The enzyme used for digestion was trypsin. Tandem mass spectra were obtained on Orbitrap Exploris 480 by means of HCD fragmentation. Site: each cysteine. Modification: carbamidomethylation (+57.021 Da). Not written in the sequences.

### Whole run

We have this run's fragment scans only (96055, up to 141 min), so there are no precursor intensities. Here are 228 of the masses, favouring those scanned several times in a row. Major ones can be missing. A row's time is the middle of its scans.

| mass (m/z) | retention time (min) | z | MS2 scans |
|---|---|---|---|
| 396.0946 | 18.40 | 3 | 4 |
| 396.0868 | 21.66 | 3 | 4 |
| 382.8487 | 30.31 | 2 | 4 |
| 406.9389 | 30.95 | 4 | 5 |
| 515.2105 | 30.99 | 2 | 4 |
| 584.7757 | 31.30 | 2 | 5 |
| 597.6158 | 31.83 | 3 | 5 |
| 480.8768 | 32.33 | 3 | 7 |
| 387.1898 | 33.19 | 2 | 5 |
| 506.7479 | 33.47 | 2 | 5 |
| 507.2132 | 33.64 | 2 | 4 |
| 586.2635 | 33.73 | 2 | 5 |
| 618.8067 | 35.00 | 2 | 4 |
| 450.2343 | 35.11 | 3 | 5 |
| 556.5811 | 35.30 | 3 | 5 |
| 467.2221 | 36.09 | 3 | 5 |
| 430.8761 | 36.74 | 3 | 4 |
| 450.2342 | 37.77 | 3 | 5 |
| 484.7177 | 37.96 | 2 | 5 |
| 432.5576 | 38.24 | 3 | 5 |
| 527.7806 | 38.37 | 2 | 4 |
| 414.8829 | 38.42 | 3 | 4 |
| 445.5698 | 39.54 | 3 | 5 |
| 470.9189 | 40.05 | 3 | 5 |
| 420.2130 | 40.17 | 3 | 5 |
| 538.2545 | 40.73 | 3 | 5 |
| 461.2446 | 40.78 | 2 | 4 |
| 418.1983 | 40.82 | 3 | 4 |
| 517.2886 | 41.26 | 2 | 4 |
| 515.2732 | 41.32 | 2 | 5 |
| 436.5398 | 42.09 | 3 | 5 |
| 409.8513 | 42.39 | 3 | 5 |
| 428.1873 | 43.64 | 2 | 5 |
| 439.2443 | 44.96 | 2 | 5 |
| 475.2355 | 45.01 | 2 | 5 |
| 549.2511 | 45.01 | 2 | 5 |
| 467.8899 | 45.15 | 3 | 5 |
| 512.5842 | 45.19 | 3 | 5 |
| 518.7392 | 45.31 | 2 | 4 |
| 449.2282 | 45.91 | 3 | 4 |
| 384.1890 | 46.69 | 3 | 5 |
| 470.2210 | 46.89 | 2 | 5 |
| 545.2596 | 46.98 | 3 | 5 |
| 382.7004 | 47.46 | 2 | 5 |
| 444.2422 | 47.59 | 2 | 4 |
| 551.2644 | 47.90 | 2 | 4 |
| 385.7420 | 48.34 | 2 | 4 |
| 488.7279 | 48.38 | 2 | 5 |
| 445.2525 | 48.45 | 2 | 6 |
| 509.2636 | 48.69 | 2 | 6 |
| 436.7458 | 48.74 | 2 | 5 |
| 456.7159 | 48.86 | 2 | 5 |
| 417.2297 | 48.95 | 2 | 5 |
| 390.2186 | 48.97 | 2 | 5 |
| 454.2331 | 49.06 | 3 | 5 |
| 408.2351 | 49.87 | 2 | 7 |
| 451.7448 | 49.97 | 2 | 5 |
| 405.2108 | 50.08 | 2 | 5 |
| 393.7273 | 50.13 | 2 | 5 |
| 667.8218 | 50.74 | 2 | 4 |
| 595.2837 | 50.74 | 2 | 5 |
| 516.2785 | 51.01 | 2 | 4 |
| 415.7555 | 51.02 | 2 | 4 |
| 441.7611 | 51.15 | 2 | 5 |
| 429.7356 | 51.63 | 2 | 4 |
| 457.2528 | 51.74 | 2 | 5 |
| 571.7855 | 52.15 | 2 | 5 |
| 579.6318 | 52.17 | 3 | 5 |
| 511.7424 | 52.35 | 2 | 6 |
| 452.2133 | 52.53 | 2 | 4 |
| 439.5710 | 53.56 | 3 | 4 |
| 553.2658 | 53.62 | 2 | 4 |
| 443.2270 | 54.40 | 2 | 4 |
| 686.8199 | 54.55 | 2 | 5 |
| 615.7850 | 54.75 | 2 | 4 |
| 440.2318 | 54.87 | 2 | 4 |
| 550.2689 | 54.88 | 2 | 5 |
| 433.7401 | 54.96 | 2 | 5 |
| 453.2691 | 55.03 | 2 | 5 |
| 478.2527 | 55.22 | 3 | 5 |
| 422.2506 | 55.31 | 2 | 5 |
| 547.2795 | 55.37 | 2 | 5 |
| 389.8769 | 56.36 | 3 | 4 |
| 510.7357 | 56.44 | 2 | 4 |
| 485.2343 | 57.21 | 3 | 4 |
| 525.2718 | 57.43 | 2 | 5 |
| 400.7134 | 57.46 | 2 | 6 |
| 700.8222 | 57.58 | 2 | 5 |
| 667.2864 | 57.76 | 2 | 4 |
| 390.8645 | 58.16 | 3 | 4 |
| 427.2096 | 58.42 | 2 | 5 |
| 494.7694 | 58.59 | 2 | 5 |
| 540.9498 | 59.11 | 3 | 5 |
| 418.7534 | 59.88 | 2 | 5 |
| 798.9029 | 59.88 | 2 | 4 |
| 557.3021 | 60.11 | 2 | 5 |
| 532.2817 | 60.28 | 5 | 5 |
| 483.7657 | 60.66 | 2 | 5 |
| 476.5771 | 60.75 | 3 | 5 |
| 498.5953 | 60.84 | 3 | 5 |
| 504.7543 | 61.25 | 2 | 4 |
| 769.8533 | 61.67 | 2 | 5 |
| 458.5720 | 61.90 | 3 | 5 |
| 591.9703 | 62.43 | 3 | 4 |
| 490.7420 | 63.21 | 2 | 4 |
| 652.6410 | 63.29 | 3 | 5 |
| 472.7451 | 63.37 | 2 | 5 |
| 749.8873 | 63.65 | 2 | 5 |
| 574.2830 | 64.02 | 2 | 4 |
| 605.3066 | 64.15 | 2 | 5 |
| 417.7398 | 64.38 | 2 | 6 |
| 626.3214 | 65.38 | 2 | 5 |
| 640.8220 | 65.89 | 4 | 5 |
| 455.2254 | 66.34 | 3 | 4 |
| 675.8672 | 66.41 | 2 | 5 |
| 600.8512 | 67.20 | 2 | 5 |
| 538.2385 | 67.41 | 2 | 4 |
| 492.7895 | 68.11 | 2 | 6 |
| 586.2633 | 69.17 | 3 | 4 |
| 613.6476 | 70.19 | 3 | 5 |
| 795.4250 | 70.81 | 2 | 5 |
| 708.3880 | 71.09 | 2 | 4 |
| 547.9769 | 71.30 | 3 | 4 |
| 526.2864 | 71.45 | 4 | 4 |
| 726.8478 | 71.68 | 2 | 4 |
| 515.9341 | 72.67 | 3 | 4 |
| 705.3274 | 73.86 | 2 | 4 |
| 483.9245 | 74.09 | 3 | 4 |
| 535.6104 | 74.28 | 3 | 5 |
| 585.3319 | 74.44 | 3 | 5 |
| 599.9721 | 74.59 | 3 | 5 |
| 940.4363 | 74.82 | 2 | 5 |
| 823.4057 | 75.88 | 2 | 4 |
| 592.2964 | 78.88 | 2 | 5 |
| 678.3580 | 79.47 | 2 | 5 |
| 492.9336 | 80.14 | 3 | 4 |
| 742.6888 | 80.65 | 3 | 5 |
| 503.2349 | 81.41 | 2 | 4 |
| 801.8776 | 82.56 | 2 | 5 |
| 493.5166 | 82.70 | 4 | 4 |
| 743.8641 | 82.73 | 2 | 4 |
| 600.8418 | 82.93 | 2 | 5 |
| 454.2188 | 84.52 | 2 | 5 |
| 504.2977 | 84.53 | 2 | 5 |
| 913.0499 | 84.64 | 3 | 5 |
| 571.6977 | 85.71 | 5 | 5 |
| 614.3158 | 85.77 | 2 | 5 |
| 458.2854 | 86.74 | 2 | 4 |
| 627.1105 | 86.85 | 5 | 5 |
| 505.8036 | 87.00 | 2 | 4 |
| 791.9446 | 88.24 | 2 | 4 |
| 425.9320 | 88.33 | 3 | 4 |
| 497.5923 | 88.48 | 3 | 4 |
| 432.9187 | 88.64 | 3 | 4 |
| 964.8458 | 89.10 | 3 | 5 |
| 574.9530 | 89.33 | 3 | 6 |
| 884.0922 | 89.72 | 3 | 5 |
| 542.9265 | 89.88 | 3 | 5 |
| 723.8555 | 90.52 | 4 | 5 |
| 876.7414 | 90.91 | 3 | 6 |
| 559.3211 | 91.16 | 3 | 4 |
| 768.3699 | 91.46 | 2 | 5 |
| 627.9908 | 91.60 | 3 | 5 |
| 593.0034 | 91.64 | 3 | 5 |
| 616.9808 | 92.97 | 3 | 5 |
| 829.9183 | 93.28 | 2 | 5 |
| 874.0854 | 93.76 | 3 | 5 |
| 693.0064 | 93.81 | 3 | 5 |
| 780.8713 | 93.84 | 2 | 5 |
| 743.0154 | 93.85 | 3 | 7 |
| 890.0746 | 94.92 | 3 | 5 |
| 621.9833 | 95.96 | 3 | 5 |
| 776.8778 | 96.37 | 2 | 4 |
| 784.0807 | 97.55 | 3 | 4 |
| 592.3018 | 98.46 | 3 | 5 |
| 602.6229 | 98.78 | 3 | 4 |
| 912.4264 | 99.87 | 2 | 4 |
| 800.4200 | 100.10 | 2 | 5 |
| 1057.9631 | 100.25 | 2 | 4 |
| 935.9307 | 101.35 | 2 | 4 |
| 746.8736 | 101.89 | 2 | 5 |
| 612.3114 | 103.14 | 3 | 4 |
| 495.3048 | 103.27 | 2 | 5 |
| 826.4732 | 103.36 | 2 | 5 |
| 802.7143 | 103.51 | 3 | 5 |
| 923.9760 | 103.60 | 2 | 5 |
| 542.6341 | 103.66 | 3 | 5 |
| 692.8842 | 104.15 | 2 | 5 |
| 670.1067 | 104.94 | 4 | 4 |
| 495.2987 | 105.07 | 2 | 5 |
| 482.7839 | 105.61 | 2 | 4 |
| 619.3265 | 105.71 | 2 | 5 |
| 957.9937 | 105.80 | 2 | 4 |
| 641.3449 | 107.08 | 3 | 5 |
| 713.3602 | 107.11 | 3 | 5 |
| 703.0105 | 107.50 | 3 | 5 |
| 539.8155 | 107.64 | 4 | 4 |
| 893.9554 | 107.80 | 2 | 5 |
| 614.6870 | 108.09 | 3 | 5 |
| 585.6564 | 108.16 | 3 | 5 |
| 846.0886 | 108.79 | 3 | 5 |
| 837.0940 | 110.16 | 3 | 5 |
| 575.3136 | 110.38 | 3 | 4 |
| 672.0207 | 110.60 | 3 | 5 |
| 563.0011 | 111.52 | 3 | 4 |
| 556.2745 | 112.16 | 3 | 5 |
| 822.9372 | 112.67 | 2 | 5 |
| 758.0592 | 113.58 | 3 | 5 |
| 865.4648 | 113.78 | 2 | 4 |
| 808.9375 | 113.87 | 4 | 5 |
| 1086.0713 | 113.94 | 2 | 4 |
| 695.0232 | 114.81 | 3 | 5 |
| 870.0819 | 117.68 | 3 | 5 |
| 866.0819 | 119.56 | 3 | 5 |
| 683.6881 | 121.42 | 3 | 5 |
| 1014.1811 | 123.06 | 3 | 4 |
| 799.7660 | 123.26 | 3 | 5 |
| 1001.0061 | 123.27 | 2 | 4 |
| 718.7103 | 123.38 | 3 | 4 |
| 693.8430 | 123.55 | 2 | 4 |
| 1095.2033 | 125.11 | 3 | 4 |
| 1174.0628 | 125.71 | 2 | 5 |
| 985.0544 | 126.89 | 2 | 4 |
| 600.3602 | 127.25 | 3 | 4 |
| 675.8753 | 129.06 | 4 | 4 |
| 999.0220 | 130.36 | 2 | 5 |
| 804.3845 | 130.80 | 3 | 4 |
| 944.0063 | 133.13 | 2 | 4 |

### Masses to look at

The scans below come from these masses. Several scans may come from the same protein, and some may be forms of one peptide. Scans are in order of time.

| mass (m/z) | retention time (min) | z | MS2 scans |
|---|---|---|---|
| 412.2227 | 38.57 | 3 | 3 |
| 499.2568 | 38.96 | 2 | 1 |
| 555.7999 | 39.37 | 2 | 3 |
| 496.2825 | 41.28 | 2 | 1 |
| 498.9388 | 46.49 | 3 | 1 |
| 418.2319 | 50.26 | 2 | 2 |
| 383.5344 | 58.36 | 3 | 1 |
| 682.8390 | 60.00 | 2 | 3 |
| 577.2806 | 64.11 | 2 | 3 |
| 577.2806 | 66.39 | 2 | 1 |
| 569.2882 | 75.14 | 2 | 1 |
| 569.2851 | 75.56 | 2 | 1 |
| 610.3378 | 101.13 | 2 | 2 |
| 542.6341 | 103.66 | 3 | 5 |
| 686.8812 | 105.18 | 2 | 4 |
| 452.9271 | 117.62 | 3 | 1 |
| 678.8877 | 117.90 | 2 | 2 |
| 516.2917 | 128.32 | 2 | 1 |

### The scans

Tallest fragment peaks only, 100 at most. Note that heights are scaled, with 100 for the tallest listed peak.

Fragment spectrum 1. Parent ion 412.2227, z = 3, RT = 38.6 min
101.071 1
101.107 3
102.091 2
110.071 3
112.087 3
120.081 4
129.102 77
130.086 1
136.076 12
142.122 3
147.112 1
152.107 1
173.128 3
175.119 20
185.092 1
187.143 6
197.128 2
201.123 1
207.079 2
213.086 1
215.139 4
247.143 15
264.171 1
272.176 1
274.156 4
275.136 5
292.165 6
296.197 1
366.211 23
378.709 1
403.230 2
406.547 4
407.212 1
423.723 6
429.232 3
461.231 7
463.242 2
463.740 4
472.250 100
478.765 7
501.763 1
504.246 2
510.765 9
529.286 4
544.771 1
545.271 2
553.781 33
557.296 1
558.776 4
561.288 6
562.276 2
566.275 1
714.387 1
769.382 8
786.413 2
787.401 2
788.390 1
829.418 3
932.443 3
First choice: KYPDATRLDR - almost certain
Peak labels:
101.107	a1
112.087	R-NH3 immonium
136.076	Y immonium
175.119	y1
185.092	int PD-CO
213.086	int PD
264.171	a2
274.156	b2-H2O
275.136	b2-NH3
292.165	b2
366.211	y6(2+)
403.230	y3
406.547	parent-NH3(3+)
423.723	y7(2+)
463.242	y8-H2O(2+)
463.740	y8-NH3(2+)
472.250	y8(2+)
504.246	b4
545.271	y9-NH3(2+)
553.781	y9(2+)
714.387	y6-NH3
829.418	y7-NH3

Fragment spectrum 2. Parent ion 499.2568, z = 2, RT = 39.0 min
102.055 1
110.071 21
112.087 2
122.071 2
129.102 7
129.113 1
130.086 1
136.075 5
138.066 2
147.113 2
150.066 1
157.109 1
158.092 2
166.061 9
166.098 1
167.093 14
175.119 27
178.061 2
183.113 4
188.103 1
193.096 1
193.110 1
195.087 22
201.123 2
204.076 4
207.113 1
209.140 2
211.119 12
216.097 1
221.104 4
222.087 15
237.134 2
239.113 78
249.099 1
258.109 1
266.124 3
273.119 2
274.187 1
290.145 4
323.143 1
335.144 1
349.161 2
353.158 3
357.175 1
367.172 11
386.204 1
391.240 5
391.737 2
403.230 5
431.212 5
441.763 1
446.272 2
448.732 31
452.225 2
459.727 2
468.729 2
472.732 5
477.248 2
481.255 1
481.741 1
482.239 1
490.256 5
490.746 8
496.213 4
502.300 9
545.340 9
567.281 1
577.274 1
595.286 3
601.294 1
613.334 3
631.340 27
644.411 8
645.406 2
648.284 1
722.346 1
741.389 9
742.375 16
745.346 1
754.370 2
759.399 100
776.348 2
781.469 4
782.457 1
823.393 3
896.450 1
First choice: THQEVLDR - almost certain
Peak labels:
102.055	E immonium
110.071	H immonium
112.087	R-NH3 immonium
129.113	R immonium
157.109	y1-H2O
158.092	y1-NH3
175.119	y1
211.119	a2
221.104	b2-H2O
239.113	b2
258.109	int QE
266.124	int HQ
273.119	y2-NH3
290.145	y2
349.161	b3-H2O
357.175	int QEV
367.172	b3
386.204	y3-NH3
403.230	y3
448.732	y7(2+)
490.256	parent-H2O(2+)
490.746	parent-NH3(2+)
496.213	b4
502.300	y4
577.274	b5-H2O
595.286	b5
613.334	y5-H2O
631.340	y5
741.389	y6-H2O
742.375	y6-NH3
759.399	y6
823.393	b7
896.450	y7

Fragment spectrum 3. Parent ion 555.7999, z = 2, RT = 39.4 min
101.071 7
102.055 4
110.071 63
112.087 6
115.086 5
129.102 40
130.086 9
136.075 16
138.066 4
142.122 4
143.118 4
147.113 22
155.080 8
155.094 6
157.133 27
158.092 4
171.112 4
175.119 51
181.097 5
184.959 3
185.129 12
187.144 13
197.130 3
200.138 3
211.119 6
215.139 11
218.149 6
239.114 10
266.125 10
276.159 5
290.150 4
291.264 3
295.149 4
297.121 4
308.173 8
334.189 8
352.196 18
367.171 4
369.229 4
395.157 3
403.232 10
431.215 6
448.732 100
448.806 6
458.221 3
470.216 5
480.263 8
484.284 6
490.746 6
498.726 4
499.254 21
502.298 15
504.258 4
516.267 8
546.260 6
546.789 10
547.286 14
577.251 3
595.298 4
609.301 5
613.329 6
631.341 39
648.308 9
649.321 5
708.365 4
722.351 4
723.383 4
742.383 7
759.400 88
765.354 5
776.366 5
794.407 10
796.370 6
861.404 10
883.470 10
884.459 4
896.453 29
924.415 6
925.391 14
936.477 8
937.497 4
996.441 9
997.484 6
Relative to scan 2, this peptide measures about 113.09 Da heavier. The peaks in common include that scan's y1, y2, y3, y4, y5, y6, y7 and y7(2+). Shifted by that mass: that scan's b2 to 352.196 (b3 here), b3 to 480.263 (b4 here), b4 to 609.301 (b5 here), b5 to 708.365 (b6 here), b7 to 936.477 (b8 here).
First choice: LTHQEVLDR - almost certain
Peak labels:
101.071	Q immonium
102.055	E immonium
110.071	H immonium
112.087	R-NH3 immonium
158.092	y1-NH3
175.119	y1
187.144	a2
197.130	b2-H2O
211.119	int TH-CO
215.139	b2
239.114	int TH
266.125	int HQ
290.150	y2
334.189	b3-H2O
352.196	b3
367.171	int THQ
403.232	y3
448.732	y7(2+)
480.263	b4
484.284	y4-H2O
490.746	y8-NH3(2+)
499.254	y8(2+)
502.298	y4
546.789	parent-H2O(2+)
547.286	parent-NH3(2+)
609.301	b5
613.329	y5-H2O
631.341	y5
708.365	b6
742.383	y6-NH3
759.400	y6
896.453	y7
936.477	b8

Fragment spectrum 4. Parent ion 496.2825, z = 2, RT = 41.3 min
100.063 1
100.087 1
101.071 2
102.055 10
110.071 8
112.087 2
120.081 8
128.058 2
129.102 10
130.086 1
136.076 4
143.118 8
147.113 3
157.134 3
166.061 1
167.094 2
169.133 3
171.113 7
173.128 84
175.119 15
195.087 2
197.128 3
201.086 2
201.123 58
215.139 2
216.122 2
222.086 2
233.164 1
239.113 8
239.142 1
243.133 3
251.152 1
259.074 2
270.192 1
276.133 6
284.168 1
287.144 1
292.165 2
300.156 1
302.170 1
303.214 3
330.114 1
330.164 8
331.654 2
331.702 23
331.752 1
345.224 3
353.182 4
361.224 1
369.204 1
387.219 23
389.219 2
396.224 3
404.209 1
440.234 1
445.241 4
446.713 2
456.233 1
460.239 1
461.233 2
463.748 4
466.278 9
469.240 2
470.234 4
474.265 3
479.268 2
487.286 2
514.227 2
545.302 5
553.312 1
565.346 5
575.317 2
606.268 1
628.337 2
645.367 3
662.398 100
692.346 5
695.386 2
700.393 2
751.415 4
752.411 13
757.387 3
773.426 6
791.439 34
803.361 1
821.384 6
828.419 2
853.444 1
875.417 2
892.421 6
First choice: SLEPVYKR - almost certain
Peak labels:
102.055	E immonium
112.087	R-NH3 immonium
136.076	Y immonium
169.133	int PV-CO
173.128	a2
175.119	y1
197.128	int PV
201.123	b2
215.139	int LE-CO
243.133	int LE
292.165	int YK
302.170	a3
303.214	y2
330.164	b3
331.702	y5(2+)
387.219	y6-H2O(2+)
396.224	y6(2+)
466.278	y3
565.346	y4
645.367	y5-NH3
662.398	y5
773.426	y6-H2O
791.439	y6
Probable second peptide in the scan: VAEM[Oxidation]AEGIR, 2+, precursor 496.24. Ions: b2 171.113, b3 300.156, y3 345.224, y4 474.265, y5 545.302, y7 821.384, y8 892.421

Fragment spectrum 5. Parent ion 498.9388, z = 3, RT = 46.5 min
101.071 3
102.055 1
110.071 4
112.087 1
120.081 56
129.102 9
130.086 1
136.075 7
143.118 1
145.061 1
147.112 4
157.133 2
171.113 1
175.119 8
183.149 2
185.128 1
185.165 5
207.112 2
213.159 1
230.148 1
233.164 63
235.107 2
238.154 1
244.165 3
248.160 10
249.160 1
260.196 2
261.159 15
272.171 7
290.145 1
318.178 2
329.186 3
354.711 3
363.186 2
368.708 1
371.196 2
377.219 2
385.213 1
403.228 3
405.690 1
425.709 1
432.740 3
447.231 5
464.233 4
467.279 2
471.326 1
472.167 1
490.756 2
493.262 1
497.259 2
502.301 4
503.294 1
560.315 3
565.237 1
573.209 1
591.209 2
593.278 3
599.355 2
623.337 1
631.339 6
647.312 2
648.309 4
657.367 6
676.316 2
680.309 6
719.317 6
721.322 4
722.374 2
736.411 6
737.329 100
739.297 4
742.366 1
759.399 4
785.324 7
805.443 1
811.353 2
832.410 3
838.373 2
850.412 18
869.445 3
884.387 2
Against scan 3, this peptide measures about 384.21 Da heavier. Shared peaks include that scan's y1, y2, y3, y4, y5 and y6. Moved by the same mass: scan 3's b2 to 599.355 (b5 here), b3 to 736.411 (b6 here).
First choice: LDRLTHQEVLDR - highly likely
Peak labels:
101.071	Q immonium
102.055	E immonium
110.071	H immonium
112.087	R-NH3 immonium
175.119	y1
290.145	y2
368.708	b6(2+)
371.196	y6-H2O(2+)
385.213	b3
403.228	y3
432.740	b7(2+)
493.262	parent-NH3(3+)
497.259	b8(2+)
502.301	y4
599.355	b5
631.339	y5
736.411	b6
742.366	y6-NH3
759.399	y6
Probable second peptide in the scan: FLGSETDTK, 2+, precursor 499.25. Ions: y1 147.112, y2 248.160, b2 261.159, b3 318.178, y3 363.186, y4 464.233, y5 593.278, y6 680.309, y7 737.329, y8 850.412

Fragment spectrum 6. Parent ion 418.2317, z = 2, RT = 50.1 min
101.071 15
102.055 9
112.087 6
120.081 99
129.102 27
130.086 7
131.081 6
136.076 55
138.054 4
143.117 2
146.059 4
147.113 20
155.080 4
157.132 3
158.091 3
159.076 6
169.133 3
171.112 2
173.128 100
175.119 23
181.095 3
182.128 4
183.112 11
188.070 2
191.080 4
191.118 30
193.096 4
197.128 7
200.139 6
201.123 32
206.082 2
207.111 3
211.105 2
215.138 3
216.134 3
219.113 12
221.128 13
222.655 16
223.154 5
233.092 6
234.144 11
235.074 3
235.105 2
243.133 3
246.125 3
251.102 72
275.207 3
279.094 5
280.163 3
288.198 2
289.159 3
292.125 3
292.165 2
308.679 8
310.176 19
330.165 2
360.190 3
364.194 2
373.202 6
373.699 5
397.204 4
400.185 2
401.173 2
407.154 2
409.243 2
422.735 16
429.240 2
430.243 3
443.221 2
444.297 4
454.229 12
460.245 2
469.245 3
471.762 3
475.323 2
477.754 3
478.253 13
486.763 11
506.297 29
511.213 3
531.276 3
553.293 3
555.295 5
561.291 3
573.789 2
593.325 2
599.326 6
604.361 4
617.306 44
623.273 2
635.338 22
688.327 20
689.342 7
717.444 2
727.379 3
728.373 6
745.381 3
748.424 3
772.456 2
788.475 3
Relative to scan 4, the neutral mass is about 156.10 Da lighter. Recurring here: that scan's b2 and b3. Moved by the same mass: scan 4's y2 to 147.113 (y1 here), y3 to 310.176 (y2 here), y4 to 409.243 (y3 here), y5 to 506.297 (y4 here), y6 to 635.338 (y5 here).
First choice: SLEPVYK - almost certain
Peak labels:
102.055	E immonium
129.102	y1-H2O
130.086	y1-NH3
136.076	Y immonium
147.113	y1
173.128	a2
183.112	b2-H2O
201.123	b2
292.165	y2-H2O
310.176	y2
330.165	b3
360.190	int PVY
409.243	y3
506.297	y4
635.338	y5
689.342	b6
748.424	y6

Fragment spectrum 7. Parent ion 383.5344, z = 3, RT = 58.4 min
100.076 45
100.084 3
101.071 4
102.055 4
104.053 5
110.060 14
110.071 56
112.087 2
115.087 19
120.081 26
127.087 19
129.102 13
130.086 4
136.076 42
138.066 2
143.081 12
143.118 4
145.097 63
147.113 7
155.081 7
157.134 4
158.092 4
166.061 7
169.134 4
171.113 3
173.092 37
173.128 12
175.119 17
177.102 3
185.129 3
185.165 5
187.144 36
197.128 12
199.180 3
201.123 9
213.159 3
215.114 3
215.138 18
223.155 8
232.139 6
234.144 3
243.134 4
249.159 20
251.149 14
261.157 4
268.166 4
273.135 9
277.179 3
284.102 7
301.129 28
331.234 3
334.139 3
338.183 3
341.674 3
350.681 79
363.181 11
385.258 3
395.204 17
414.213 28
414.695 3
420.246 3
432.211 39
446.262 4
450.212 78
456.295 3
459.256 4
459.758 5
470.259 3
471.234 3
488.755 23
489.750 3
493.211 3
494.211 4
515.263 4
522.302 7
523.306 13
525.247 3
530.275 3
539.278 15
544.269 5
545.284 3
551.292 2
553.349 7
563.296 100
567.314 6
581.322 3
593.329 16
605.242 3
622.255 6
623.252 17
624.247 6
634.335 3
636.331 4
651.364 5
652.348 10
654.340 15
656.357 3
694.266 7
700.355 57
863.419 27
First choice: ATLYHLSMGR - almost certain
Peak labels:
104.053	M immonium
110.071	H immonium
112.087	R-NH3 immonium
136.076	Y immonium
145.097	a2
155.081	b2-H2O
158.092	y1-NH3
173.092	b2
173.128	int LS-CO
175.119	y1
187.144	int TL-CO
197.128	int TL-H2O
201.123	int LS
215.114	y2-NH3
215.138	int TL
223.155	int HL-CO
232.139	y2
251.149	int HL
268.166	b3-H2O
273.135	int YH-CO
301.129	int YH
338.183	int HLS
341.674	y6-H2O(2+)
350.681	y6(2+)
363.181	y3
414.213	int LYH
432.211	y7(2+)
450.212	y4
488.755	y8(2+)
515.263	int TLYH
530.275	y9-H2O(2+)
539.278	y9(2+)
545.284	y5-H2O
563.296	y5
700.355	y6
863.419	y7

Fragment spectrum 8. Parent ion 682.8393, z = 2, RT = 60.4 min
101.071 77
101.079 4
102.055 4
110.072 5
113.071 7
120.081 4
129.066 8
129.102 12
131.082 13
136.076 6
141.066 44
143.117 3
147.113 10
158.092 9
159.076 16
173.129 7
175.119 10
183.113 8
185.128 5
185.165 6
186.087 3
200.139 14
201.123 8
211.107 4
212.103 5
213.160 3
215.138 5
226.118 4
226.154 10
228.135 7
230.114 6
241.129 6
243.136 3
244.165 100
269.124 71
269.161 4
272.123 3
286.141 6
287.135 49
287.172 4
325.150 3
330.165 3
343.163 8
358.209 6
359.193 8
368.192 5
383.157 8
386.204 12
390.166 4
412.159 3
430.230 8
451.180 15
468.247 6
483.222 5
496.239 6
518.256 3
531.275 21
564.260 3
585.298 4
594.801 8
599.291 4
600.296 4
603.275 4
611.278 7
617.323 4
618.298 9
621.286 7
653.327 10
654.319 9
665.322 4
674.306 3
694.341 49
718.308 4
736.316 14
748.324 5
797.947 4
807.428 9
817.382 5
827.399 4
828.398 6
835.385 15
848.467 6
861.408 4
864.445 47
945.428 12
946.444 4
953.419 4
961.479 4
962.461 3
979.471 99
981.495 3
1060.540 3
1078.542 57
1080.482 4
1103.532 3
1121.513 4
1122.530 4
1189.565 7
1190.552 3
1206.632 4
First choice: GTQVDGIYTADPK - almost certain
Peak labels:
101.071	Q immonium
129.102	y1-H2O
131.082	a2
136.076	Y immonium
141.066	b2-H2O
147.113	y1
159.076	b2
200.139	int QV-CO
212.103	int TQ-H2O
226.154	y2-H2O
228.135	int QV
230.114	int TQ
244.165	y2
269.124	b3-H2O
272.123	int VDG
286.141	int DGI
287.135	b3
343.163	int QVD
358.209	a4
359.193	y3
368.192	b4-H2O
386.204	b4
430.230	y4
451.180	int YTAD
483.222	b5-H2O
531.275	y5
594.801	y11-H2O(2+)
653.327	b7-H2O
694.341	y6
807.428	y7
864.445	y8
979.471	y9
1078.542	y10
1121.513	b11
1189.565	y11-NH3

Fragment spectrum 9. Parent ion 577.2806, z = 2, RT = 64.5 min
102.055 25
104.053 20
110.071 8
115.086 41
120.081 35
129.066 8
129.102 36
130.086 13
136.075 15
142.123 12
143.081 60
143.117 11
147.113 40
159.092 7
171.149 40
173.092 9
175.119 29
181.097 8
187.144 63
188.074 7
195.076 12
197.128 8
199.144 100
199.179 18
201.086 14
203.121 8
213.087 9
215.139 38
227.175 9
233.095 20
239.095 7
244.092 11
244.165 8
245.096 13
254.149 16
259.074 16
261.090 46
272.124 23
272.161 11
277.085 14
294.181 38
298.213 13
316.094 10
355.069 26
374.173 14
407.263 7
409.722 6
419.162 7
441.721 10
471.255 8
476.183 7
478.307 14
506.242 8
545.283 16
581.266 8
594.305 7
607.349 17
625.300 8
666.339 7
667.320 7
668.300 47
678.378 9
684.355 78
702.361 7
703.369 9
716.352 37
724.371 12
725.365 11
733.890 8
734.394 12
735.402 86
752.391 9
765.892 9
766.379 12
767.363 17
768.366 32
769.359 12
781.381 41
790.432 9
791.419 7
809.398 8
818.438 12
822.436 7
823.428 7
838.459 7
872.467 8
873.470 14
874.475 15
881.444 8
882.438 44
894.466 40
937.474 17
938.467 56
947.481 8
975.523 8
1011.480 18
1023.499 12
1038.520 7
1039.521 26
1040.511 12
First choice: AAEM[Oxidation]GAEAIFK - almost certain
Peak labels:
102.055	E immonium
104.053	M immonium
115.086	a2
120.081	F immonium
129.102	y1-H2O
130.086	y1-NH3
143.081	b2
147.113	y1
272.124	b3
294.181	y2
407.263	y3
409.722	y8-CH4SO(2+)
419.162	b4
441.721	y8(2+)
476.183	b5
478.307	y4
506.242	y9(2+)
545.283	parent-CH4SO(2+)
607.349	y5
678.378	y6
735.402	y7
818.438	y8-CH4SO
882.438	y8
947.481	y9-CH4SO
1011.480	y9

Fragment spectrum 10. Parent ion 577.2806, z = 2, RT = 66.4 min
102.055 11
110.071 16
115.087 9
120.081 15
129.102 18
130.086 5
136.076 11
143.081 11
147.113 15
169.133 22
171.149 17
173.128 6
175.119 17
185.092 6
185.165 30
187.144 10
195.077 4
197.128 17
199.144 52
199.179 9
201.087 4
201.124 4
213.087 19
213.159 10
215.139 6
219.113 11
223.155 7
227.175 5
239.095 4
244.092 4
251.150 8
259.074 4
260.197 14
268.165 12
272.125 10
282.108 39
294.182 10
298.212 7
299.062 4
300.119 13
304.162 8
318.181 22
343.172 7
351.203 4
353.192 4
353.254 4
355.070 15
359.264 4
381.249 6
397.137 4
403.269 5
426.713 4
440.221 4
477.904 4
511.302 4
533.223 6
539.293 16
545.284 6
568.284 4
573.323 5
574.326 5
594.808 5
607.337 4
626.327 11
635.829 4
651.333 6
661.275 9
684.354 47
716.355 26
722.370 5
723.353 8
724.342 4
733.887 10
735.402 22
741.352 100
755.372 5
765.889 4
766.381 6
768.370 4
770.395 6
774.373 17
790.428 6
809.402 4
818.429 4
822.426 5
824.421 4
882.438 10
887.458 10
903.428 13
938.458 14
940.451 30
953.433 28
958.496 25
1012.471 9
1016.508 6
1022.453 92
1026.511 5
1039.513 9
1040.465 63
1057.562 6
The same precursor as scan 9, but 2 min later. Recurring here: that scan's b2, b3, y1, y2, y5, y7 and y8.
First choice: AAEM[Oxidation]GAEAIFK - highly likely
Peak labels:
102.055	E immonium
115.087	a2
120.081	F immonium
129.102	y1-H2O
130.086	y1-NH3
143.081	b2
147.113	y1
272.125	b3
294.182	y2
545.284	parent-CH4SO(2+)
607.337	y5
735.402	y7
882.438	y8

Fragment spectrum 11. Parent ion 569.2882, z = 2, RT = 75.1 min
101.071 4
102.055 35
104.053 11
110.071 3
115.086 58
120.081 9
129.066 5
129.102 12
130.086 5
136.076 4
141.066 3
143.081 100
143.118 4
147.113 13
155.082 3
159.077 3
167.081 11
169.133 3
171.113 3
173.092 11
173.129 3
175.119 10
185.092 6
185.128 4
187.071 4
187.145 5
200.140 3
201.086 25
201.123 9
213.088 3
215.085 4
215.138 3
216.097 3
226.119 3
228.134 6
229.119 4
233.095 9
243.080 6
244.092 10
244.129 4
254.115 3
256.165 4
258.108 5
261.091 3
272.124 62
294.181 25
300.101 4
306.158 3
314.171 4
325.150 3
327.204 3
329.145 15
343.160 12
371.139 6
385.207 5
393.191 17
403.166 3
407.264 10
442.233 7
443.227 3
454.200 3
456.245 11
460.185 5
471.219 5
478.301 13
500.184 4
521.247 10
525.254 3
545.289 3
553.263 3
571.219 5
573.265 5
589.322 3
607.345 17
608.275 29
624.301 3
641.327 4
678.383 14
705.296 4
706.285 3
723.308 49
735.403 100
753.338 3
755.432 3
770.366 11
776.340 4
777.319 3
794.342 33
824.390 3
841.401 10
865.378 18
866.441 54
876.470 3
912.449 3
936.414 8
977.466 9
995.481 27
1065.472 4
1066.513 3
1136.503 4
Against scan 9, the neutral mass is about 15.98 Da lighter. The peaks in common include that scan's b3, y1, y2, y3, y4, y5, y6 and y7. Moved by the same mass: scan 9's b4 to 403.166, y8 to 866.441, y9 to 995.481.
First choice: AAEMGAEAIFK - highly likely
Peak labels:
101.071	int GA-CO
102.055	E immonium
104.053	M immonium
115.086	a2
120.081	F immonium
129.066	int GA
129.102	y1-H2O
130.086	y1-NH3
143.081	b2
147.113	y1
173.092	int AE-CO
185.128	int AI
201.086	int AE
233.095	int EM-CO
243.080	int EM-H2O
244.129	a3
254.115	b3-H2O
258.108	int GAE
261.091	int EM
272.124	b3
294.181	y2
314.171	int EAI
329.145	int GAEA
385.207	int AEAI
403.166	b4
407.264	y3
460.185	b5
478.301	y4
525.254	y10-NH3(2+)
607.345	y5
678.383	y6
735.403	y7
866.441	y8
977.466	y9-H2O
995.481	y9
1066.513	y10
Probable second peptide in the scan: GGINEVAEAAADSQSMR, 3+, precursor 569.27. Ions: y1 175.119, b3 228.134, y2 306.158, y3 393.191, b5 471.219, y4 521.247, b7 641.327, y6 723.308, b8 770.366, y7 794.342, b9 841.401, y8 865.378, y9 936.414, y11 1136.503

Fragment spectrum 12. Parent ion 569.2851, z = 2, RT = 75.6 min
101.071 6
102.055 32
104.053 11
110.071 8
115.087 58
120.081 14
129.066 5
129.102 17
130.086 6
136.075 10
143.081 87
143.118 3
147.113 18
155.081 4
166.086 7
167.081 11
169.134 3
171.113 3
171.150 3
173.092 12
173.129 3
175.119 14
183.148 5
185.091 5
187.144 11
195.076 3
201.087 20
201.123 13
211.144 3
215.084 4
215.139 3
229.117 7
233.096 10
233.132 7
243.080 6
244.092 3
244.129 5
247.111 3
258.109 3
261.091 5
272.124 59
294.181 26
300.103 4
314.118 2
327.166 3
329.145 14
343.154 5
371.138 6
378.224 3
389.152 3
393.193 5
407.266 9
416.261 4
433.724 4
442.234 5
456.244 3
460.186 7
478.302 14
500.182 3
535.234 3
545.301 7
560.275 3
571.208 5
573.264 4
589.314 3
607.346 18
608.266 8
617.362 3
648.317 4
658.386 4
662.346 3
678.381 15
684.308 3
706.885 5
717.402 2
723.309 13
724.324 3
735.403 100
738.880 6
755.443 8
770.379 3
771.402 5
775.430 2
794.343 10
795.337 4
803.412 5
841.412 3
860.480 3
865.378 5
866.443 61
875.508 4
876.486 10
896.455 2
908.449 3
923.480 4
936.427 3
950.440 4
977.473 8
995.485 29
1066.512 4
Same precursor as scan 11 and at about the same time. Recurring here: scan 11's y2, y3, y4, y5, y6, y7, y8 and y9.
First choice: AAEMGAEAIFK - almost certain
Peak labels:
101.071	int GA-CO
102.055	E immonium
104.053	M immonium
115.087	a2
120.081	F immonium
129.066	int GA
129.102	y1-H2O
130.086	y1-NH3
143.081	b2
147.113	y1
173.092	int AE-CO
201.087	int AE
233.096	int EM-CO
243.080	int EM-H2O
244.129	a3
258.109	int GAE
261.091	int EM
272.124	b3
294.181	y2
329.145	int GAEA
389.152	int AEMG
407.266	y3
433.724	y8(2+)
460.186	b5
478.302	y4
560.275	parent-H2O(2+)
607.346	y5
678.381	y6
735.403	y7
866.443	y8
977.473	y9-H2O
995.485	y9
Probable second peptide in the scan: GGINEVAEAAADSQSMR, 3+, precursor 569.27. Ions: y1 175.119, y3 393.193, y6 723.309, y7 794.343, y8 865.378

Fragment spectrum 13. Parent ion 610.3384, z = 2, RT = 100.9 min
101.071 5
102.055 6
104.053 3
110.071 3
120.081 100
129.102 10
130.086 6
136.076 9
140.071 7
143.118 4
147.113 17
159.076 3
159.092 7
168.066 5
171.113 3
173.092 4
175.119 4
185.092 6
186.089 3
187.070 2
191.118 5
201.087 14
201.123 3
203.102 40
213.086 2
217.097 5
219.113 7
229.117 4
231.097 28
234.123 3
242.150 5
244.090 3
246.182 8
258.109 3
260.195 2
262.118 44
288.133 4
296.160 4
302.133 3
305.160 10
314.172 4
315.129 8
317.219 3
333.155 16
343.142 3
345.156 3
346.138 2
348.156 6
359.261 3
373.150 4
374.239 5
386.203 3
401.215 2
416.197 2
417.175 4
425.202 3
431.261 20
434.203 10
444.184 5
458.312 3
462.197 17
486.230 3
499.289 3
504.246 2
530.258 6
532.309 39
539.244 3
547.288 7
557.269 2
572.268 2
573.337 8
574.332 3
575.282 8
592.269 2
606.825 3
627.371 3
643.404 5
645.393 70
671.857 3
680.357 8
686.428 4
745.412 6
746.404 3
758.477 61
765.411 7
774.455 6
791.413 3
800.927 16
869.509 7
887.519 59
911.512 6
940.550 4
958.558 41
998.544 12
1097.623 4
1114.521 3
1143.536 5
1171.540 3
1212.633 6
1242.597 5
First choice: GGFAEILTGGGLK - almost certain
Peak labels:
102.055	E immonium
120.081	F immonium
129.102	y1-H2O
130.086	y1-NH3
143.118	int GL-CO
147.113	y1
159.076	int TG
171.113	int GL
173.092	int AE-CO
191.118	int FA-CO
201.087	int AE
219.113	int FA
234.123	a3
260.195	y2
262.118	b3
296.160	int AEI-H2O
305.160	a4
314.172	int AEI
317.219	y3
333.155	b4
348.156	int FAE
374.239	y4
431.261	y5
434.203	a5
444.184	b5-H2O
462.197	b5
532.309	y6
547.288	a6
557.269	b6-H2O
575.282	b6
645.393	y7
758.477	y8
869.509	y9-H2O
887.519	y9
940.550	y10-H2O
958.558	y10
Probable second peptide in the scan: TEAGLFDVSHMGQVIVK, 3+, precursor 610.99. Ions: b2 231.097, y2 246.182, b3 302.133, y7 774.455, y8 911.512, y9 998.544, y11 1212.633

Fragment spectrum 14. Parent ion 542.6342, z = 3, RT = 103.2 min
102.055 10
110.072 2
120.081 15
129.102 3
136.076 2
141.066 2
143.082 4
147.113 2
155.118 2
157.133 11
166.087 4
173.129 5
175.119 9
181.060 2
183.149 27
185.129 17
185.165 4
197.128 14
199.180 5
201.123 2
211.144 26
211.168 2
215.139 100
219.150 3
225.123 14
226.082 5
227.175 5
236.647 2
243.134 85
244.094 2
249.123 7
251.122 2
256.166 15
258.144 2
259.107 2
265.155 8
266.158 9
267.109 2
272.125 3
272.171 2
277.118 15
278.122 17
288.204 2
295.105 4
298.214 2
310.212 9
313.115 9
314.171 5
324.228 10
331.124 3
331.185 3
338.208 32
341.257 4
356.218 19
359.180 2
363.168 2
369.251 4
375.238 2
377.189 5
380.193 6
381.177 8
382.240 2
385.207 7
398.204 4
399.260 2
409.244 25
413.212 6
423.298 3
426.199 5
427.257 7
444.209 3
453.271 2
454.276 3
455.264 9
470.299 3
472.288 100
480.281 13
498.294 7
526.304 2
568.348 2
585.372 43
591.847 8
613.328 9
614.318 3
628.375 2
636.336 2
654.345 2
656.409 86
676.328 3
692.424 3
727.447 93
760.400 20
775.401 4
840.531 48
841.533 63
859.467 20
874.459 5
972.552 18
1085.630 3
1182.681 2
First choice: ENSIPIIVFSIHEK - highly likely
Peak labels:
102.055	a1
110.072	H immonium
120.081	F immonium
129.102	y1-H2O
147.113	y1
226.082	b2-H2O
244.094	b2
258.144	y2-H2O
313.115	b3-H2O
331.124	b3
413.212	y3
426.199	b4-H2O
444.209	b4
526.304	y4
591.847	y10(2+)
613.328	y5
636.336	b6-H2O
654.345	b6
760.400	y6
859.467	y7
972.552	y8
1085.630	y9
1182.681	y10
Probable second peptide in the scan: ELLAALPSLR, 2+, precursor 541.83. Ions: y1 175.119, b2 243.134, y2 288.204, b3 356.218, y3 375.238, b4 427.257, y4 472.288, b5 498.294, y5 585.372, y6 656.409, y7 727.447, y8 840.531

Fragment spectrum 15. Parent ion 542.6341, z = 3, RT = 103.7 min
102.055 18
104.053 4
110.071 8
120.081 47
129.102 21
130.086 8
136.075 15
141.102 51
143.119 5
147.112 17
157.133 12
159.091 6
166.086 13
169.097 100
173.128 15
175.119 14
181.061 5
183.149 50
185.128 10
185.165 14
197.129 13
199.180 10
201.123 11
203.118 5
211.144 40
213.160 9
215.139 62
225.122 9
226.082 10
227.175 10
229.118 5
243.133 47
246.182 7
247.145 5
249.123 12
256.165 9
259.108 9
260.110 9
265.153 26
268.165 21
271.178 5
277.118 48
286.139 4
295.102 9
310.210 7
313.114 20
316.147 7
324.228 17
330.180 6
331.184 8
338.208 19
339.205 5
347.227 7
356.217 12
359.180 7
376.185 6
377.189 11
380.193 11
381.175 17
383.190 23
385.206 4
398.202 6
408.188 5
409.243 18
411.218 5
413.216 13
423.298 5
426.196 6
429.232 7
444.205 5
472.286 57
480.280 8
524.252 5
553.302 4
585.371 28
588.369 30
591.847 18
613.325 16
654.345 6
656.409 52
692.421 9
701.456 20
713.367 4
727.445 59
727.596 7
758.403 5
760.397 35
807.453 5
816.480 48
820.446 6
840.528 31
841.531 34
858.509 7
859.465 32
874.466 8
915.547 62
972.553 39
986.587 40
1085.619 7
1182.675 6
Same precursor as scan 14 and at about the same time. Shared peaks include that scan's y3, y5, y6, y7, y8, y9, y10 and y10(2+).
First choice: ENSIPIIVFSIHEK - almost certain
Peak labels:
102.055	a1
110.071	H immonium
120.081	F immonium
129.102	y1-H2O
130.086	y1-NH3
147.112	y1
226.082	b2-H2O
313.114	b3-H2O
413.216	y3
426.196	b4-H2O
444.205	b4
591.847	y10(2+)
613.325	y5
654.345	b6
760.397	y6
859.465	y7
972.553	y8
1085.619	y9
1182.675	y10
Probable second peptide in the scan: ELLAALPSLR, 2+, precursor 541.83. Ions: y1 175.119, b2 243.133, b3 356.217, y4 472.286, y5 585.371, y6 656.409, y7 727.445, y8 840.528

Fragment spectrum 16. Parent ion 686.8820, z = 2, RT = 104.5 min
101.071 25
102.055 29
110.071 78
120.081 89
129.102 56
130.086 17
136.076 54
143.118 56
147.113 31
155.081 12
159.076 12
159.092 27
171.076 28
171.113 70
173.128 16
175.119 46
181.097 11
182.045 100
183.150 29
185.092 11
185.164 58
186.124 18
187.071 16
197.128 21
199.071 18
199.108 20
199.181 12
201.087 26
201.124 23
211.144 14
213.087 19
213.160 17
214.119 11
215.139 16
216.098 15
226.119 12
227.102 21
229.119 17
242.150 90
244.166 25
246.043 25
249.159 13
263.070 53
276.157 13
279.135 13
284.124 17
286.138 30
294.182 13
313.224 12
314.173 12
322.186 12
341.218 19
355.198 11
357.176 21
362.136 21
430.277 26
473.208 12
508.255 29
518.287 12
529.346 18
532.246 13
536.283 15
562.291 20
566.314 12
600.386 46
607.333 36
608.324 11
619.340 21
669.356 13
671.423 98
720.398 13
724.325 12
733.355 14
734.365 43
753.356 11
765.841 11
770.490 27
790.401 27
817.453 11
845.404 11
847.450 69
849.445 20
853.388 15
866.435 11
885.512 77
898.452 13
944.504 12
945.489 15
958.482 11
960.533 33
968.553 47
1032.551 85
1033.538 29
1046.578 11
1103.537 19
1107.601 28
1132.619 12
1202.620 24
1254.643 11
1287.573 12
First choice: GLAVM[Oxidation]DVAAVALAR - almost certain
Peak labels:
143.118	a2
171.113	b2
175.119	y1
242.150	b3
286.138	int DVA
313.224	a4
341.218	b4
357.176	int DVAA
362.136	int VM[Oxidation]D
430.277	y4
529.346	y5
566.314	y11(2+)
600.386	y6
671.423	y7
770.490	y8
885.512	y9
968.553	y10-CH4SO
1032.551	y10

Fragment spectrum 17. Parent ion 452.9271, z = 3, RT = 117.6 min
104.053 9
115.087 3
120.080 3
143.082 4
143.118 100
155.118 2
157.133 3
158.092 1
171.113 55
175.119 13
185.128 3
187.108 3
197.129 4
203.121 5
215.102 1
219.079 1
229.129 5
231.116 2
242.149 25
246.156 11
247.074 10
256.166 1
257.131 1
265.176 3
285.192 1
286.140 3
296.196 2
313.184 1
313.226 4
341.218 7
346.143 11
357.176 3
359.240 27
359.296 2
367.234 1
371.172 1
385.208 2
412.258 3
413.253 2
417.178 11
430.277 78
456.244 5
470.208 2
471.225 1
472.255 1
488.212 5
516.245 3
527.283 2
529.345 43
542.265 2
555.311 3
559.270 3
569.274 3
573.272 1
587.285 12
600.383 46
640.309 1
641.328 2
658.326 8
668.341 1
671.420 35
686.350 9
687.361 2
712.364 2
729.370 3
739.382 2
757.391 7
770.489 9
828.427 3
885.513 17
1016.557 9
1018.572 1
Relative to scan 16, this peptide measures about 15.99 Da lighter. The peaks in common include that scan's b4, y1, y4, y5, y6, y7, y8 and y9. Moved by the same mass: that scan's y10 to 1016.557.
First choice: GLAVMDVAAVALAR - almost certain
Peak labels:
104.053	M immonium
115.087	int AA-CO
143.082	int AA
143.118	a2
157.133	int LA-CO
158.092	y1-NH3
171.113	b2
175.119	y1
185.128	int LA
187.108	int DV-CO
203.121	int VM-CO
215.102	int DV
219.079	int MD-CO
229.129	y2-NH3
231.116	int VM
242.149	b3
246.156	y2
247.074	int MD
256.166	int ALA
265.176	y5(2+)
286.140	int DVA
341.218	b4
346.143	int VMD
357.176	int DVAA
359.240	y3
413.253	y4-NH3
417.178	int AVMD
430.277	y4
472.255	b5
529.345	y5
569.274	b6-H2O
587.285	b6
600.383	y6
668.341	b7-H2O
671.420	y7
686.350	b7
739.382	b8-H2O
757.391	b8
770.489	y8
828.427	b9
885.513	y9
1016.557	y10

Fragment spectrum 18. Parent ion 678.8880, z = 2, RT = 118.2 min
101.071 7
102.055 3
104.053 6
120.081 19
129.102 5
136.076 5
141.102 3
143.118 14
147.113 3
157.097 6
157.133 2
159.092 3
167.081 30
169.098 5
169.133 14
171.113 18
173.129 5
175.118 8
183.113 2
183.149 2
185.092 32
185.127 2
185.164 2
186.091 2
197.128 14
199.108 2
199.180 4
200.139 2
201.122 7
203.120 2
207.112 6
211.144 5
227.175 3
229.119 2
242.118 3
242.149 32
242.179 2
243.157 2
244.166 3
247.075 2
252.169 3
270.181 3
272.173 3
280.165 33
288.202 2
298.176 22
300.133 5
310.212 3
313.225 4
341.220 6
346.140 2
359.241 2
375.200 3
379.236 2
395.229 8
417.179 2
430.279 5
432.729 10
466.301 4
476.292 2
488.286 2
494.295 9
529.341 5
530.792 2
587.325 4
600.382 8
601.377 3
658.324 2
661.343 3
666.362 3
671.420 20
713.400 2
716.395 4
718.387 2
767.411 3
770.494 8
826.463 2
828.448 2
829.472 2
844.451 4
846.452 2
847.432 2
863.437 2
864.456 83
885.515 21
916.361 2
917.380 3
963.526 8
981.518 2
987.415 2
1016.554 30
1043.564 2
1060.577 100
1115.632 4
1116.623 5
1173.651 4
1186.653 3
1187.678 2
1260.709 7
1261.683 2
Same neutral mass as scan 17, in a different charge state. Shared peaks include that scan's y3, y4, y5, y6, y7, y8, y9 and y10.
First choice: GLAVMDVAAVALAR - almost certain
Peak labels:
104.053	M immonium
143.118	a2
171.113	b2
175.118	y1
242.149	b3
313.225	a4
341.220	b4
346.140	int VMD
359.241	y3
417.179	int AVMD
430.279	y4
529.341	y5
600.382	y6
671.420	y7
770.494	y8
885.515	y9
1016.554	y10
1115.632	y11
1186.653	y12

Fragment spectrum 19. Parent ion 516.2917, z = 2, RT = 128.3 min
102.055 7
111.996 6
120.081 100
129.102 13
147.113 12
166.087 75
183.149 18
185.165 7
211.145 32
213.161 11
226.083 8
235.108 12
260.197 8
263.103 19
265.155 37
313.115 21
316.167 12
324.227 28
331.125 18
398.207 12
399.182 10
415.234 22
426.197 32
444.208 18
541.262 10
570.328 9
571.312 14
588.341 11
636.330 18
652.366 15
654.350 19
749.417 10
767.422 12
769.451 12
Relative to scan 15, this peptide measures about 594.31 Da lighter. The peaks in common include that scan's b4 and b6. Moved by the same mass: scan 15's y6 to 166.087 (y1 here), y7 to 265.155 (y2 here).
First choice: ENSIPIIVF - almost certain
Peak labels:
102.055	a1
120.081	F immonium
166.087	y1
183.149	int IP-CO
185.165	int IV-CO
211.145	int IP
213.161	int IV
226.083	b2-H2O
265.155	y2
313.115	b3-H2O
324.227	int IPI
331.125	b3
426.197	b4-H2O
444.208	b4
541.262	b5
636.330	b6-H2O
654.350	b6
749.417	b7-H2O
767.422	b7

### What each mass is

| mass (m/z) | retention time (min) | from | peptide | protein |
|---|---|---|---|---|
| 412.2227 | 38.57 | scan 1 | KYPDATRLDR | pyrH |
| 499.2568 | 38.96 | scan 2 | THQEVLDR | pyrH |
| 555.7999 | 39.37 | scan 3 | LTHQEVLDR | pyrH |
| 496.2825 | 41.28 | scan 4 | SLEPVYKR | pyrH |
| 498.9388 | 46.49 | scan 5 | LDRLTHQEVLDR | pyrH |
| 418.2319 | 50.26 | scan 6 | SLEPVYK | pyrH |
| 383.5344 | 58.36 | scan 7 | ATLYHLSMGR | pyrH |
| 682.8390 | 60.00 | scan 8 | GTQVDGIYTADPK | pyrH |
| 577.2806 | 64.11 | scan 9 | AAEM[Oxidation]GAEAIFK | pyrH |
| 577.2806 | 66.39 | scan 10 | AAEM[Oxidation]GAEAIFK | pyrH |
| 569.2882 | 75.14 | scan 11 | AAEMGAEAIFK | pyrH |
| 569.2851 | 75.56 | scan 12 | AAEMGAEAIFK | pyrH |
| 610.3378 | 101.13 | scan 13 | GGFAEILTGGGLK | pyrH |
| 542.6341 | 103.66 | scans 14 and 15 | ENSIPIIVFSIHEK | pyrH |
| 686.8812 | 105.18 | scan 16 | GLAVM[Oxidation]DVAAVALAR | pyrH |
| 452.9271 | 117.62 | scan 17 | GLAVMDVAAVALAR | pyrH |
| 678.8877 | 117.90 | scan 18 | GLAVMDVAAVALAR | pyrH |
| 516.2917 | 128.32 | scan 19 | ENSIPIIVF | pyrH |

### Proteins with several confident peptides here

- Scans 1, 2, 3, 4, 5, 6, 7, 8, 9, 10, 11, 12, 13, 14, 15, 16, 17, 18 and 19: 13 peptides of Uridylate kinase (pyrH, Q1MH52, Rhizobium johnstonii). These scans cover residues 2-9, 119-128 and 151-234 of its 240 residues.